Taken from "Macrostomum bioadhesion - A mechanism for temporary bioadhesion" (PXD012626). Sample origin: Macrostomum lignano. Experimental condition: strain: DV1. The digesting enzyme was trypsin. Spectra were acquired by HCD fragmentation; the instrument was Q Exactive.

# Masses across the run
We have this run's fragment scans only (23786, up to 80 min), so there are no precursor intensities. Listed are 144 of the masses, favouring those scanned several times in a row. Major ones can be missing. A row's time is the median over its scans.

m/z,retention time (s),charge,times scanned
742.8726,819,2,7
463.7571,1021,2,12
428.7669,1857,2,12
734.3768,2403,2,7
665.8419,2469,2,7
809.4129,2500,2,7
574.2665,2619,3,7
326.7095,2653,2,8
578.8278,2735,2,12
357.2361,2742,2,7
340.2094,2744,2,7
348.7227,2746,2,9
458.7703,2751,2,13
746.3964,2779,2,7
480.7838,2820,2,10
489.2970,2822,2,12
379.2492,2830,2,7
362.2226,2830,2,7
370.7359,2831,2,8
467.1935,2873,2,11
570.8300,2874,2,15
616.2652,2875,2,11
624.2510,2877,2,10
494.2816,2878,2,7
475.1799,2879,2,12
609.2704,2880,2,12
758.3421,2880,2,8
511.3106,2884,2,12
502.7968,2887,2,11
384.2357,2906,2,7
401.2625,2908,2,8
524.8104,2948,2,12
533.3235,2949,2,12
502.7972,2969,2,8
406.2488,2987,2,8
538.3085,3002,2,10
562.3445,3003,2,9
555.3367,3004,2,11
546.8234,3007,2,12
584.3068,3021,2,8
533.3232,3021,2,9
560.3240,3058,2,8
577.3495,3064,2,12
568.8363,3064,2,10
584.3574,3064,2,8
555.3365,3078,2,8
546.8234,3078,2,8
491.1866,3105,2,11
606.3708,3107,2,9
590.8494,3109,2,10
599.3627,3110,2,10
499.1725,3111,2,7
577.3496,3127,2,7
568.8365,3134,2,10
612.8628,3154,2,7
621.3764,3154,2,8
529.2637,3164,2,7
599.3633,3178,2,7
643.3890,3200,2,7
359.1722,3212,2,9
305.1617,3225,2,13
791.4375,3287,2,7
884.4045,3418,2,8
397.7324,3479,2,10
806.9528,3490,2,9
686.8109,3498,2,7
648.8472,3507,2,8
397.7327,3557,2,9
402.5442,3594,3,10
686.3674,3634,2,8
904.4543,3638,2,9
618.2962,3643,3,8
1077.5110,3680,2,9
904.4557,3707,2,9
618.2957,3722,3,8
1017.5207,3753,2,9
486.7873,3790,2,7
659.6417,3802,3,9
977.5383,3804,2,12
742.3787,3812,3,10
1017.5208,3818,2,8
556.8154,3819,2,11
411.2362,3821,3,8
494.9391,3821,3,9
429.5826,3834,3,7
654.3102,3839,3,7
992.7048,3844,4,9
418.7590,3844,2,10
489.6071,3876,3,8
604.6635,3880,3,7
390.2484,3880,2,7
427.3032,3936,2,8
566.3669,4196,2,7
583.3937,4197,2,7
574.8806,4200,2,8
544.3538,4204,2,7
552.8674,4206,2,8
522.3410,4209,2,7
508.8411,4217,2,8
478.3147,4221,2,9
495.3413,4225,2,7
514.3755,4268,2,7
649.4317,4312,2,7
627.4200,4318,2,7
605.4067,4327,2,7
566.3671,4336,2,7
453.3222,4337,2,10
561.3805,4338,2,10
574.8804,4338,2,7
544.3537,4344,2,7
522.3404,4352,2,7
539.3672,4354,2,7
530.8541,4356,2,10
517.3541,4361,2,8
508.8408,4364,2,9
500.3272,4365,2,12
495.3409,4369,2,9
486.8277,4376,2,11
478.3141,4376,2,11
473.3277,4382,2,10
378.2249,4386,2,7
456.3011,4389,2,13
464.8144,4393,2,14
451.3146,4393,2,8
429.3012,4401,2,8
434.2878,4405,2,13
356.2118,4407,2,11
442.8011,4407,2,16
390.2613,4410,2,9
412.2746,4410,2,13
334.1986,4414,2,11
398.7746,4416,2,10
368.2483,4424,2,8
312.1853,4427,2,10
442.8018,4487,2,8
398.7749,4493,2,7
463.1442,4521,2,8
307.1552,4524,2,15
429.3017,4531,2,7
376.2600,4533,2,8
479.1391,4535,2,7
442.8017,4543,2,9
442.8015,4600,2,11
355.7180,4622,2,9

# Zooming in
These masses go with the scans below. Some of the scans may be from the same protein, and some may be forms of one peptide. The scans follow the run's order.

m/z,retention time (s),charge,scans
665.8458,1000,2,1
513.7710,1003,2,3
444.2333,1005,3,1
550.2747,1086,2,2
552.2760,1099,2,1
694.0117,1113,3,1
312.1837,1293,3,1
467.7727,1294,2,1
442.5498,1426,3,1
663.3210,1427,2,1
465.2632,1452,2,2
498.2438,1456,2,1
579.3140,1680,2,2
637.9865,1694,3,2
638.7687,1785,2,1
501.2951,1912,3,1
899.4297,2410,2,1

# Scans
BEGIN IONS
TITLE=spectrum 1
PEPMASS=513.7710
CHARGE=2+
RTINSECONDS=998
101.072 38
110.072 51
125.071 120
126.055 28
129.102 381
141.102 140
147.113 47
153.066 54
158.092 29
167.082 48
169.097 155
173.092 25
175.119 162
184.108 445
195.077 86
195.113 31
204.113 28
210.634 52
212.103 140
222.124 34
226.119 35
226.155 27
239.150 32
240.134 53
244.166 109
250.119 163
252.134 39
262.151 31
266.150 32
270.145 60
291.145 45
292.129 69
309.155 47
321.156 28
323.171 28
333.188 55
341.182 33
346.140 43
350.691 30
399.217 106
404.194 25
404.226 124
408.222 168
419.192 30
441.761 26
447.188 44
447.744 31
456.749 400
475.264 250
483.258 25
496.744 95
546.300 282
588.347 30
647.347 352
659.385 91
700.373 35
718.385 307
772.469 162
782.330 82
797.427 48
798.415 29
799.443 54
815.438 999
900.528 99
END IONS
Top hit: NPPATAAAASR
Estimated confidence: 99%
Fragment assignments:
ion	m/z
y1	175.119
y2	262.151
y3	333.188
y4	404.226
y5	475.264
y6	546.300
y7	647.347
y8	718.385
y9	815.438
y9++	408.222
y10++	456.749
b2	212.103
b3	309.155
y1-NH3	158.092
y8-H2O	700.373
y8-H2O++	350.691
y9-H2O	797.427
y9-NH3	798.415
y9-H2O++	399.217
y10-H2O++	447.744
b2-NH3	195.077
b3-H2O	291.145
b3-NH3	292.129
a2	184.108
int. PA-CO	141.102
int. PA	169.097
int. AT	173.092
int. PP	195.113
int. PAT-H2O	252.134
int. PPA	266.150
int. PAT	270.145
int. PATA	341.182
int. PATAAA	483.258

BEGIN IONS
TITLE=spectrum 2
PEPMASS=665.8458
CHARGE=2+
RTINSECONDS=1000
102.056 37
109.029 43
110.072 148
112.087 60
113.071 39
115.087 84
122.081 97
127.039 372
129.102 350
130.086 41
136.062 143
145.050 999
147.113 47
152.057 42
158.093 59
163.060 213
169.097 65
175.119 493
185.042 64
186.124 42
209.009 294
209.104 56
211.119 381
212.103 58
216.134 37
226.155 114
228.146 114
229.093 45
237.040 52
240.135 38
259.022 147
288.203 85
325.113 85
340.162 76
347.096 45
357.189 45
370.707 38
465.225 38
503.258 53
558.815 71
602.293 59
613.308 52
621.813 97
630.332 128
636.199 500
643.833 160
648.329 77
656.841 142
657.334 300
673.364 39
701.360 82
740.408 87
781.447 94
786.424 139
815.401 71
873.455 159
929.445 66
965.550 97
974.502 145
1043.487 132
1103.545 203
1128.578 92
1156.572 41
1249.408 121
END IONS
Top hit: ARETSGVNNNIR
Estimated confidence: 99%
Fragment assignments:
ion	m/z
y1	175.119
y2	288.203
y5	630.332
y7	786.424
y8	873.455
y9	974.502
y10	1103.545
b2	228.146
b3	357.189
b6	602.293
b7	701.360
b8	815.401
b9	929.445
b9++	465.225
b10	1043.487
b11	1156.572
y1-NH3	158.093
y5-NH3	613.308
y11-NH3++	621.813
b2-NH3	211.119
b3-NH3	340.162
a7	673.364
a11	1128.578
precursor-H2O++	656.841
precursor-NH3++	657.334
E immonium	102.056
R-NH3 immonium	112.087

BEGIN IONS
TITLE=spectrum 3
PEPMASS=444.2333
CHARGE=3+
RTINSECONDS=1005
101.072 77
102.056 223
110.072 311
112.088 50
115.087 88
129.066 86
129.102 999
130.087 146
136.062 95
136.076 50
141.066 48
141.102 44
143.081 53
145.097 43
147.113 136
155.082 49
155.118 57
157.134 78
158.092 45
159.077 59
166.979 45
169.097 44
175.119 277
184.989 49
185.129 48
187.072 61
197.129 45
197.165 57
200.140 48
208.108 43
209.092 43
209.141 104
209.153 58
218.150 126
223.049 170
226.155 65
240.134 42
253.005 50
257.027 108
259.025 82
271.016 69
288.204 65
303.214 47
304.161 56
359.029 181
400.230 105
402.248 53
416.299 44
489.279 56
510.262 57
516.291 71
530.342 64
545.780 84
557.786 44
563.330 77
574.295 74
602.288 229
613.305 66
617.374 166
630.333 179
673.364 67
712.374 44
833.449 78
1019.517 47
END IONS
Same neutral mass as scan 2, in a different charge state and at about the same time. The peaks in common include scan 2's b6, y1, y2 and y5.
Top hit: ARETSGVNNNIR
Estimated confidence: 99%
Fragment assignments:
ion	m/z
y1	175.119
y2	288.204
y3	402.248
y4	516.291
y5	630.333
b6	602.288
y1-NH3	158.092
y5-NH3	613.305
y6-NH3	712.374
a6	574.295
E immonium	102.056
R-NH3 immonium	112.088

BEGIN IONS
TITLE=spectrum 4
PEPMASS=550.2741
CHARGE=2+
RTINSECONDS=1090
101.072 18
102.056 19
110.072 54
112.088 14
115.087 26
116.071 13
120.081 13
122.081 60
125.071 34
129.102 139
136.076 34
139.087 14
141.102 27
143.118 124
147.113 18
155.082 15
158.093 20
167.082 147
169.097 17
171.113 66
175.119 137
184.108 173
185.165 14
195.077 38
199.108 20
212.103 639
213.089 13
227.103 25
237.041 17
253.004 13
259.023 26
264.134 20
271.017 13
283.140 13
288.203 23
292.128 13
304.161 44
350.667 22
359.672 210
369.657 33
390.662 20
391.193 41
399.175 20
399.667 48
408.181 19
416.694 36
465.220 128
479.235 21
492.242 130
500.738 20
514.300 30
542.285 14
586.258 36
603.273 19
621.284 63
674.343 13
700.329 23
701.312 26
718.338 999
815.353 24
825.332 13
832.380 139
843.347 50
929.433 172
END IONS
Top hit: VAPNPETSER
Estimated confidence: 99%
Fragment assignments:
ion	m/z
y1	175.119
y2	304.161
y3	391.193
y4	492.242
y5	621.284
y6	718.338
y6++	359.672
y7	832.380
y7++	416.694
y8	929.433
y8++	465.220
y9++	500.738
b2	171.113
y1-NH3	158.093
y5-H2O	603.273
y6-H2O	700.329
y6-NH3	701.312
y6-H2O++	350.667
y7-NH3	815.353
y7-NH3++	408.181
a2	143.118
int. AP-CO	141.102
int. AP	169.097
int. PN-CO	184.108
int. PE-CO	199.108
int. PN	212.103
int. PE	227.103
int. APN	283.140
E immonium	102.056
R-NH3 immonium	112.088

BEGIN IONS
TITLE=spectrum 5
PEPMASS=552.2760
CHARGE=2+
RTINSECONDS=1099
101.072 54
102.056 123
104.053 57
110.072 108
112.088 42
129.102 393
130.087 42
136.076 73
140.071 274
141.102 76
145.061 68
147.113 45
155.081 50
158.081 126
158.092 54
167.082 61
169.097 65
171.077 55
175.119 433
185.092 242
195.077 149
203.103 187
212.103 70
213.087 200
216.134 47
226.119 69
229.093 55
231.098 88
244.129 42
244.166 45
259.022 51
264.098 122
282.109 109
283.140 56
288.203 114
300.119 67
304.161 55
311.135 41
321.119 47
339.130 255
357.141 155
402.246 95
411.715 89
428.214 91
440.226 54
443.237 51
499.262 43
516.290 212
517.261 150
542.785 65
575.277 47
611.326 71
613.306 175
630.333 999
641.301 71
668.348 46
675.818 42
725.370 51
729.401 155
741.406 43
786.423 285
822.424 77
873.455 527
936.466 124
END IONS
Compared with scan 2, the neutral mass is about 227.14 Da lighter. Shared peaks include scan 2's y1, y2, y5, y7 and y8.
Top hit: ETSGVNNNIR
Estimated confidence: 99%
Fragment assignments:
ion	m/z
y1	175.119
y2	288.203
y3	402.246
y4	516.290
y5	630.333
y6	729.401
y7	786.423
y8	873.455
b2	231.098
y1-NH3	158.092
y4-NH3	499.262
y5-NH3	613.306
b2-H2O	213.087
b3-H2O	300.119
b4-H2O	357.141
a1	102.056
a2	203.103
int. SG	145.061
int. SGV-H2O	226.119
int. NN	229.093
int. SGV	244.129
R-NH3 immonium	112.088

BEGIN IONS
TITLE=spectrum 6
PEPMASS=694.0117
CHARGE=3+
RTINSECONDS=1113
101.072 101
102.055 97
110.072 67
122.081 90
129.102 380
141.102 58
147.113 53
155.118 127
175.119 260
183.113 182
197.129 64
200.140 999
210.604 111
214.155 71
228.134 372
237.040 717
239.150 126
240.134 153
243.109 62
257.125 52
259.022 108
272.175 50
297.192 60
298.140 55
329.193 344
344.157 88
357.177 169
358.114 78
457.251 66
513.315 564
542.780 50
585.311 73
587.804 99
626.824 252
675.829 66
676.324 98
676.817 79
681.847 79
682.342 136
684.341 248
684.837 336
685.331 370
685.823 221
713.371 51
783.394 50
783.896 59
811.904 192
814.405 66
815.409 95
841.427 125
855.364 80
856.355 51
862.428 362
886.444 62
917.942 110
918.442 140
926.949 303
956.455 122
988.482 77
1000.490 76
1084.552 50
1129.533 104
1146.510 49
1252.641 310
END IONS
Top hit: NLETGGQQPAKDQQQQPGR
Estimated confidence: 99%
Fragment assignments:
ion	m/z
y1	175.119
y3	329.193
y4	457.251
y5	585.311
y6	713.371
y7	841.427
y8	956.455
y9	1084.552
y9++	542.780
y11	1252.641
y11++	626.824
y14++	783.394
y15++	811.904
y16++	862.428
y17++	926.949
b2	228.134
b3	357.177
y12-H2O++	681.847
y12-NH3++	682.342
y17-H2O++	917.942
y17-NH3++	918.442
a2	200.140
int. GGQ	243.109
int. QQ	257.125
int. PAK	297.192
int. TGGQ	344.157
Q immonium	101.072
E immonium	102.055
y14++ M+1	783.896

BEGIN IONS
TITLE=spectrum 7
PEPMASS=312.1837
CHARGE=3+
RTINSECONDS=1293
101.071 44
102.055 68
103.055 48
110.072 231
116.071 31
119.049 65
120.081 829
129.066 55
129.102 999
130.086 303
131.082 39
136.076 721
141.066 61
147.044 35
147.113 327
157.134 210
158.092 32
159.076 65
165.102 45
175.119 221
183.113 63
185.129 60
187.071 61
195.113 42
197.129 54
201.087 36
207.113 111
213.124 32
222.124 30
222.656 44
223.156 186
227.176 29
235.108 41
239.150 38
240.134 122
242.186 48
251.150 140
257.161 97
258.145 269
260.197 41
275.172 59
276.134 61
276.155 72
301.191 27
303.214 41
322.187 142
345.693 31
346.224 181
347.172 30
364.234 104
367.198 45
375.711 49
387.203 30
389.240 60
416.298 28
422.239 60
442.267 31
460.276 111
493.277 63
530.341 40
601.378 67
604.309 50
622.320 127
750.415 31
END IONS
Top hit: ALKEAFQK
Estimated confidence: 99%
Fragment assignments:
ion	m/z
y1	147.113
y2	275.172
y3	422.239
y4	493.277
y5	622.320
y6	750.415
y6++	375.711
b2	185.129
b4	442.267
y1-H2O	129.102
y1-NH3	130.086
y2-H2O	257.161
y2-NH3	258.145
y5-H2O	604.309
y6-NH3++	367.198
b4-NH3++	213.124
a2	157.134
int. AFQ	347.172
Q immonium	101.071
E immonium	102.055
F immonium	120.081

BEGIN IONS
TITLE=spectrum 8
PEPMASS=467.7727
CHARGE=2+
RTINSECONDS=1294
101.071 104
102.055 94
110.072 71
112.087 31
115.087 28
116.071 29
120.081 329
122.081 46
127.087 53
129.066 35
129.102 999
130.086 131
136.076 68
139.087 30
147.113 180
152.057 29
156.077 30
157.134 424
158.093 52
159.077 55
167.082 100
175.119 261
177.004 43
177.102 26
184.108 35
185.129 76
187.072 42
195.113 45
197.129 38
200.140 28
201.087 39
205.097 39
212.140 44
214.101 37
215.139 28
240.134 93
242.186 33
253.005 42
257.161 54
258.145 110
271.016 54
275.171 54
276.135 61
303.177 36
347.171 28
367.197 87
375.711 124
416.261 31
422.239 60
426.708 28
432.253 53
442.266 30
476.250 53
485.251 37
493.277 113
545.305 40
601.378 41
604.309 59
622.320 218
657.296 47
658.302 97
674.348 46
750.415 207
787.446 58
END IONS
The same neutral mass as scan 7, at another charge and at about the same time. The peaks in common include that scan's b4, y1, y2, y3, y4, y5, y6 and y6++.
Top hit: ALKEAFQK
Estimated confidence: 99%
Fragment assignments:
ion	m/z
y1	147.113
y2	275.171
y3	422.239
y4	493.277
y5	622.320
y6	750.415
y6++	375.711
y7++	432.253
b2	185.129
b4	442.266
y1-H2O	129.102
y1-NH3	130.086
y2-H2O	257.161
y2-NH3	258.145
y4-NH3	476.250
y5-H2O	604.309
y6-NH3++	367.197
a2	157.134
int. EA	201.087
int. LK	242.186
int. FQ	276.135
int. AFQ	347.171
Q immonium	101.071
E immonium	102.055
F immonium	120.081

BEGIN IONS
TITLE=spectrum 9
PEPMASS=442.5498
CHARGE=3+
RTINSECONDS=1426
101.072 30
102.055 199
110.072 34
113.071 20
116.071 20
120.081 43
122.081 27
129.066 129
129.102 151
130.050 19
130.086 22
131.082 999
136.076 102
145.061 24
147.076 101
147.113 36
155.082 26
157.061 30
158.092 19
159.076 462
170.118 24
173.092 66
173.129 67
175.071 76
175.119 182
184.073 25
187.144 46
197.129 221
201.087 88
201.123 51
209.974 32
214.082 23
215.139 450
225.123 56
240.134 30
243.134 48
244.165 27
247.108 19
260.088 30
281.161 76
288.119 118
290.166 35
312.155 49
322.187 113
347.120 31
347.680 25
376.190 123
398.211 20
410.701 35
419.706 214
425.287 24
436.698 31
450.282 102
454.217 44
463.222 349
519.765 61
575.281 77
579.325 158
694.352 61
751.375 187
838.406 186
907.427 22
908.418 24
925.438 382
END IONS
Top hit: SAEISSGDEKFR
Estimated confidence: 99%
Fragment assignments:
ion	m/z
y1	175.119
y2	322.187
y3	450.282
y4	579.325
y4++	290.166
y5	694.352
y5++	347.680
y6	751.375
y6++	376.190
y7	838.406
y7++	419.706
y8	925.438
y8++	463.222
y9++	519.765
b2	159.076
b3	288.119
y1-NH3	158.092
y4-H2O++	281.161
y7-H2O++	410.701
y8-H2O	907.427
y8-NH3	908.418
y8-H2O++	454.217
y10-H2O++	575.281
a2	131.082
int. SG	145.061
int. SS-CO	147.076
int. SS-H2O	157.061
int. AE-CO	173.092
int. IS-CO	173.129
int. SS	175.071
int. AE	201.087
int. IS	201.123
int. EI-CO	215.139
int. EI-H2O	225.123
int. EI	243.134
int. SGD	260.088
int. SSGD	347.120
E immonium	102.055
F immonium	120.081

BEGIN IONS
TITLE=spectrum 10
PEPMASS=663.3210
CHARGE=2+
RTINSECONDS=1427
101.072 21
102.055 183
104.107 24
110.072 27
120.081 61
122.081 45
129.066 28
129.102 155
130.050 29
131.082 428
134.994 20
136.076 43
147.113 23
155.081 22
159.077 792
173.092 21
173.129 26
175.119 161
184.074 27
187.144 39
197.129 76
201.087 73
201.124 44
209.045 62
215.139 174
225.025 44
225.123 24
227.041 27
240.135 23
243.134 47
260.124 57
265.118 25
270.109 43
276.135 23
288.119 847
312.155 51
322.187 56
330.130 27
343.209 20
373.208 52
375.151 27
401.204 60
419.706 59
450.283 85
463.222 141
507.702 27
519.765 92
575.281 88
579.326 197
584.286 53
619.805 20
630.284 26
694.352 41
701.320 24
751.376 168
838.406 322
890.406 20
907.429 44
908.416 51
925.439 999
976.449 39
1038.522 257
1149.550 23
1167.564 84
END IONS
The same neutral mass as scan 9, at another charge and at about the same time. Recurring here: that scan's y4, y5, y6, y7, y7++, y8, y8++ and y9++.
Top hit: SAEISSGDEKFR
Estimated confidence: 99%
Fragment assignments:
ion	m/z
y1	175.119
y2	322.187
y3	450.283
y4	579.326
y5	694.352
y6	751.376
y7	838.406
y7++	419.706
y8	925.439
y8++	463.222
y9	1038.522
y9++	519.765
y10	1167.564
y10++	584.286
y11++	619.805
b2	159.077
b3	288.119
b4	401.204
y8-H2O	907.429
y8-NH3	908.416
y10-H2O	1149.550
y10-H2O++	575.281
b3-H2O	270.109
a2	131.082
a3	260.124
a4	373.208
int. AE-CO	173.092
int. IS-CO	173.129
int. AE	201.087
int. IS	201.124
int. EI-CO	215.139
int. EI-H2O	225.123
int. EI	243.134
E immonium	102.055
F immonium	120.081

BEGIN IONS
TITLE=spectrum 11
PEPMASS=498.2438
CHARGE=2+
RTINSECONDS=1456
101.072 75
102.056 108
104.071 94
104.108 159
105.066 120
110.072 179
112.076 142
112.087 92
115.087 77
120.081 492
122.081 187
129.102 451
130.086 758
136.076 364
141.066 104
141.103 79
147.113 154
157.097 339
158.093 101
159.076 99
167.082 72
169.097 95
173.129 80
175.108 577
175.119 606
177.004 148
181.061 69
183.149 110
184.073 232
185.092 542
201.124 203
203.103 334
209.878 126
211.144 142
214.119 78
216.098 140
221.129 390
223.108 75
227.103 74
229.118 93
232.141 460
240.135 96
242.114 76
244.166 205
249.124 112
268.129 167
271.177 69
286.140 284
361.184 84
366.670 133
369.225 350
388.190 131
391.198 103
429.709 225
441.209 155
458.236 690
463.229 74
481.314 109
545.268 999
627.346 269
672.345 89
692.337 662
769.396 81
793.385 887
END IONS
Top hit: TTTFSPEGR
Estimated confidence: 99%
Fragment assignments:
ion	m/z
y1	175.119
y2	232.141
y3	361.184
y4	458.236
y5	545.268
y6	692.337
y7	793.385
b2	203.103
y1-NH3	158.093
y4-NH3	441.209
y7-H2O++	388.190
b2-H2O	185.092
b3-H2O	286.140
a2	175.108
int. TF-CO	221.129
int. PE	227.103
int. TF	249.124
E immonium	102.056
R-NH3 immonium	112.087
F immonium	120.081

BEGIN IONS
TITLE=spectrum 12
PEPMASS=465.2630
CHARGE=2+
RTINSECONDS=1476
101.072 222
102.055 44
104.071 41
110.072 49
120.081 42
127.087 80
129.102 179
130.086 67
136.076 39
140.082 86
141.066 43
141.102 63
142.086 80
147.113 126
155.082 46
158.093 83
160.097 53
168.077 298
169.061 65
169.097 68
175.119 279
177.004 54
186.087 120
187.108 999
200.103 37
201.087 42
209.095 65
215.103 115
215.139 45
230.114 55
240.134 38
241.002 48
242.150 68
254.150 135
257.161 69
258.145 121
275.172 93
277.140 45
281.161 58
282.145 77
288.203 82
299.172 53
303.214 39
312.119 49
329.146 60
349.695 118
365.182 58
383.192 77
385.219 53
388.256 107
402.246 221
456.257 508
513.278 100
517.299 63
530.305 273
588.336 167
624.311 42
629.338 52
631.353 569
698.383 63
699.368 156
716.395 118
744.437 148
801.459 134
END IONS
Top hit: QGITQNLR
Estimated confidence: 99%
Fragment assignments:
ion	m/z
y1	175.119
y2	288.203
y3	402.246
y4	530.305
y5	631.353
y6	744.437
y7	801.459
b2	186.087
b3	299.172
y3-NH3	385.219
y4-NH3	513.278
b2-H2O	168.077
b2-NH3	169.061
b3-H2O	281.161
b3-NH3	282.145
b4-NH3	383.192
b6-H2O	624.311
a1	101.072
a2	158.093
precursor-H2O++	456.257
int. IT	215.139
int. TQ	230.114

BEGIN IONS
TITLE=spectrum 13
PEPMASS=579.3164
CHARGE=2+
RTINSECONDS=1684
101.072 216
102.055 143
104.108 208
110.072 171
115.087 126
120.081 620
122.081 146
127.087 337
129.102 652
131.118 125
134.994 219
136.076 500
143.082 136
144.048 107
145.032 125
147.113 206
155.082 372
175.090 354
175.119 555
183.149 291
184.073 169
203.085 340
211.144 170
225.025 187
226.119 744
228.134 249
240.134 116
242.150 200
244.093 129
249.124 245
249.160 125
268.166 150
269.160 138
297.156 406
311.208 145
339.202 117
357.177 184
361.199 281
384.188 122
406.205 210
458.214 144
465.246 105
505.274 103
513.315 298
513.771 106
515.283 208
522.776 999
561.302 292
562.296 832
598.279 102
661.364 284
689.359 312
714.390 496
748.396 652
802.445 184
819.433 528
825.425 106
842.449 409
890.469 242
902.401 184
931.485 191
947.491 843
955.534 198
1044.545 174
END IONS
Top hit: LPGAASVGVSGSR
Estimated confidence: 99%
Fragment assignments:
ion	m/z
y1	175.119
y4	406.205
y5	505.274
y6	562.296
y7	661.364
y8	748.396
y9	819.433
y10	890.469
y11	947.491
y12	1044.545
y12++	522.776
b2	211.144
b3	268.166
b4	339.202
y11-H2O++	465.246
y12-H2O++	513.771
a2	183.149
a4	311.208
int. PGA	226.119
int. PGAA	297.156
int. PGAAS	384.188
Another precursor seems to contribute: AMIQSNPQLR, 2+, precursor 579.31. Ions: b2 203.085, y4 513.315, y6 714.390, y7 842.449, y8 955.534

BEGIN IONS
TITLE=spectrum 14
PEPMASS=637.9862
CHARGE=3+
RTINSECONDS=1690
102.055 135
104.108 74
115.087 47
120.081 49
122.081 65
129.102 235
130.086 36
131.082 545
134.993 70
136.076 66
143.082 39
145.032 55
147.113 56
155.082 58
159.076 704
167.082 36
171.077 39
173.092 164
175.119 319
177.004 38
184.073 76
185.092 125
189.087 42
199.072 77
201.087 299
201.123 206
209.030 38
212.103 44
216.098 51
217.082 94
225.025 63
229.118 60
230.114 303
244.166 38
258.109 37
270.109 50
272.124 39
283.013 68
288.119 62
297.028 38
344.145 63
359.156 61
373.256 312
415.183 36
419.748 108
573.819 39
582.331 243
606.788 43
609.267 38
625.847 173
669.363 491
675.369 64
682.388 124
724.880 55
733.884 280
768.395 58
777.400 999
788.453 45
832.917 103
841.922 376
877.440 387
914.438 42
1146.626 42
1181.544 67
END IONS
Top hit: SAAESESSPVERPPDVVR
Estimated confidence: 99%
Fragment assignments:
ion	m/z
y1	175.119
y3	373.256
y6	682.388
y7++	419.748
y10++	582.331
y11++	625.847
y12++	669.363
y13++	733.884
y14++	777.400
y15++	841.922
y16++	877.440
b2	159.076
b3	230.114
b4	359.156
y10-NH3	1146.626
y10-NH3++	573.819
y13-H2O++	724.880
y14-H2O++	768.395
y15-H2O++	832.917
b3-H2O	212.103
a2	131.082
int. AA-CO	115.087
int. AA	143.082
int. SP-H2O	167.082
int. AE-CO	173.092
int. SP	185.092
int. ES-CO	189.087
int. ES-H2O	199.072
int. AE	201.087
int. VE-CO	201.123
int. ES	217.082
int. VE	229.118
int. AES-H2O	270.109
int. AAE	272.124
int. AES	288.119
E immonium	102.055

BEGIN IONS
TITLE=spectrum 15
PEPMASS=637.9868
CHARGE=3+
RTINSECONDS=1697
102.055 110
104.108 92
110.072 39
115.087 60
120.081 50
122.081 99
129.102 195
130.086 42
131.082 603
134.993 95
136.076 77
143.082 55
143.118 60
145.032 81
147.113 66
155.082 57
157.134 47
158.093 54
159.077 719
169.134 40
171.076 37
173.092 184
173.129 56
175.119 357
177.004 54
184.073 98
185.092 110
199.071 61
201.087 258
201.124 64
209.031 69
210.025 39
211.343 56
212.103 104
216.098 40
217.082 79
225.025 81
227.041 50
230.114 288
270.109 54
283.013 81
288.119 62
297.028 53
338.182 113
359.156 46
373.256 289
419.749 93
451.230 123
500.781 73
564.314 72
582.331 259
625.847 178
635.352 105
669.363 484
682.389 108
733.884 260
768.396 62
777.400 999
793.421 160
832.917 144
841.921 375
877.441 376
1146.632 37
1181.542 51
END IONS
Same precursor as scan 14 and at about the same time. The peaks in common include scan 14's y7++, y10++, y11++, y12++, y13++, y14++, y15++ and y16++.
Top hit: SAAESESSPVERPPDVVR
Estimated confidence: 99%
Fragment assignments:
ion	m/z
y1	175.119
y3	373.256
y6	682.389
y7++	419.749
y10++	582.331
y11++	625.847
y12++	669.363
y13++	733.884
y14++	777.400
y15++	841.921
y16++	877.441
b2	159.077
b3	230.114
b4	359.156
y1-NH3	158.093
y10-NH3	1146.632
y14-H2O++	768.396
y15-H2O++	832.917
b3-H2O	212.103
a2	131.082
int. AA-CO	115.087
int. AA	143.082
int. AE-CO	173.092
int. SP	185.092
int. ES-H2O	199.071
int. AE	201.087
int. ES	217.082
int. AES-H2O	270.109
int. AES	288.119
E immonium	102.055

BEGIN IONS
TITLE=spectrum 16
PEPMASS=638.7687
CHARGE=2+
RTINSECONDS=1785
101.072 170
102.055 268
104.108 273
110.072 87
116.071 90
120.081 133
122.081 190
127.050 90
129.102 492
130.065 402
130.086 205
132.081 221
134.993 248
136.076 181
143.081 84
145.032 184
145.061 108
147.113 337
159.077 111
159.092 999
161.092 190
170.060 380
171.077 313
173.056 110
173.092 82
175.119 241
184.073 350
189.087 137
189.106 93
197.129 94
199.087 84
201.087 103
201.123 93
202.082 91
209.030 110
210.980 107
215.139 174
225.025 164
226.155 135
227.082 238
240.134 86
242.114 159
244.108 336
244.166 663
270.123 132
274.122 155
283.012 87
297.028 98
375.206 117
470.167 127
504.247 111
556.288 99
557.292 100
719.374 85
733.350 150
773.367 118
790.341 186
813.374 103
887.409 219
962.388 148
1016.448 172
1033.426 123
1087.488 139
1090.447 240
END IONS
Top hit: WGAGDGNDEMPK
Estimated confidence: 99%
Fragment assignments:
ion	m/z
y1	147.113
y2	244.166
y3	375.206
y4	504.247
y7	790.341
y9	962.388
y10	1033.426
y11	1090.447
b2	244.108
y1-H2O	129.102
y1-NH3	130.086
y2-H2O	226.155
E immonium	102.055
W immonium	159.092

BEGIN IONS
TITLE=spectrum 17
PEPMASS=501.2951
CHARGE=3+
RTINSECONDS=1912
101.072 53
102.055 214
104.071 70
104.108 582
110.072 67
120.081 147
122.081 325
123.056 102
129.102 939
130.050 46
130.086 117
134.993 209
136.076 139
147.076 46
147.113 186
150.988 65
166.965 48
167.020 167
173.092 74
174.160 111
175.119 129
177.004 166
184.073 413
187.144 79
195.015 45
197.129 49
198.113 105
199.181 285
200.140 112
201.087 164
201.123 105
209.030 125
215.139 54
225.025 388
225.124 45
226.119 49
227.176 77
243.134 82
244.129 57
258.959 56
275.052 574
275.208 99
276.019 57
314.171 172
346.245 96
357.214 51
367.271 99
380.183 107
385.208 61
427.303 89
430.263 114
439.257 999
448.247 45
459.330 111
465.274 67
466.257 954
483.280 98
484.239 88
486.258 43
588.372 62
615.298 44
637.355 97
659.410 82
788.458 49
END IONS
Top hit: LIKDLEEAELAKK with an M+2 precursor
Estimated confidence: 90%
Fragment assignments:
ion	m/z
y1	147.113
y2	275.208
y3	346.245
y4	459.330
y5	588.372
y6	659.410
y7	788.458
y11++	637.355
b2	227.176
y1-H2O	129.102
y1-NH3	130.086
b8-NH3++	448.247
a2	199.181
E immonium	102.055

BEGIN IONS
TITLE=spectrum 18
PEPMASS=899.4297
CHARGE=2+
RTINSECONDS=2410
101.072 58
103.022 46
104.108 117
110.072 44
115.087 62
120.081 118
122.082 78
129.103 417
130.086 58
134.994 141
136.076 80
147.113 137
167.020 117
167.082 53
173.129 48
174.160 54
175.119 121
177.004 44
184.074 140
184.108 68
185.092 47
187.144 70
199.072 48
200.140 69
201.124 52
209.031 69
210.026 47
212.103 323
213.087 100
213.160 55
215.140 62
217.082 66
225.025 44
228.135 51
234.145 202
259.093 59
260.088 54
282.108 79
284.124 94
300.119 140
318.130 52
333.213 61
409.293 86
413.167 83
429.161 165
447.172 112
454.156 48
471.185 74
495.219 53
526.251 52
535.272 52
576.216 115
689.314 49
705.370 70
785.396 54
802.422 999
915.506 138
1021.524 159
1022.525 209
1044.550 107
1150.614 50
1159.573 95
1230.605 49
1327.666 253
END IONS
Top hit: SGDPNPADELPPANFTR
Estimated confidence: 99%
Fragment assignments:
ion	m/z
y1	175.119
y6	705.370
y7	802.422
y8	915.506
y9	1044.550
y10	1159.573
y11	1230.605
y12	1327.666
b3	260.088
b5	471.185
y7-NH3	785.396
b5-NH3	454.156
int. PAD	284.124
int. PADE	413.167
int. PNPAD	495.219
int. PADEL	526.251
F immonium	120.081

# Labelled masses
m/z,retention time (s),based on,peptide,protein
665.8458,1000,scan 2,ARETSGVNNNIR,LIM zinc-binding domain-containing protein (A0A1I8J357)
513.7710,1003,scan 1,NPPATAAAASR,a variant or close relative of Calpain-3 (A0A267EIH1)
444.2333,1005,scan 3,ARETSGVNNNIR,LIM zinc-binding domain-containing protein (A0A1I8J357)
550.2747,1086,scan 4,VAPNPETSER,LIM zinc-binding domain-containing protein (A0A1I8J357)
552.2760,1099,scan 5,ETSGVNNNIR,LIM zinc-binding domain-containing protein (A0A1I8J357)
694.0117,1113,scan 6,NLETGGQQPAKDQQQQPGR,LIM zinc-binding domain-containing protein (A0A1I8J357)
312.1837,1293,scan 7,ALKEAFQK,Calpain-3 (A0A267EIH1)
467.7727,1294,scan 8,ALKEAFQK,Calpain-3 (A0A267EIH1)
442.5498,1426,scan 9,SAEISSGDEKFR,Calpain-3 (A0A267EIH1)
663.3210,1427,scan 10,SAEISSGDEKFR,Calpain-3 (A0A267EIH1)
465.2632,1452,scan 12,QGITQNLR,LIM zinc-binding domain-containing protein (A0A1I8J357)
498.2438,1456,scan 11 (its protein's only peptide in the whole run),TTTFSPEGR,Proteasome subunit alpha type (A0A267FAD8) (rests on one peptide)
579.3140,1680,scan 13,LPGAASVGVSGSR,LIM zinc-binding domain-containing protein (A0A1I8J357)
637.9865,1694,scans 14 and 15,SAAESESSPVERPPDVVR,LIM zinc-binding domain-containing protein (A0A1I8J357)
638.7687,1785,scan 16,WGAGDGNDEMPK,LIM zinc-binding domain-containing protein (A0A1I8J357)
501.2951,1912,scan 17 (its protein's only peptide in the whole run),LIKDLEEAELAKK with an M+2 precursor,Proteasome subunit alpha type (A0A267FAD8) (rests on one peptide)
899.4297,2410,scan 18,SGDPNPADELPPANFTR,LIM zinc-binding domain-containing protein (A0A1I8J357)

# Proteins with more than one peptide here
- Scans 1, 7, 8, 9 and 10: 3 peptides of Calpain-3 (BOX15_Mlig019924g1, A0A267EIH1) or of its close relatives.
- Scans 2, 3, 4, 5, 6, 12, 13, 14, 15, 16 and 18: 9 peptides of LIM zinc-binding domain-containing protein (A0A1I8J357). These scans cover residues 501-519, 680-714, 730-739, 744-768 and 800-819 of its 827 residues.
- Scans 11 and 17: 2 peptides of Proteasome subunit alpha type (BOX15_Mlig000340g1, A0A267FAD8). These scans cover residues 9-17 and 235-247 of its 253 residues.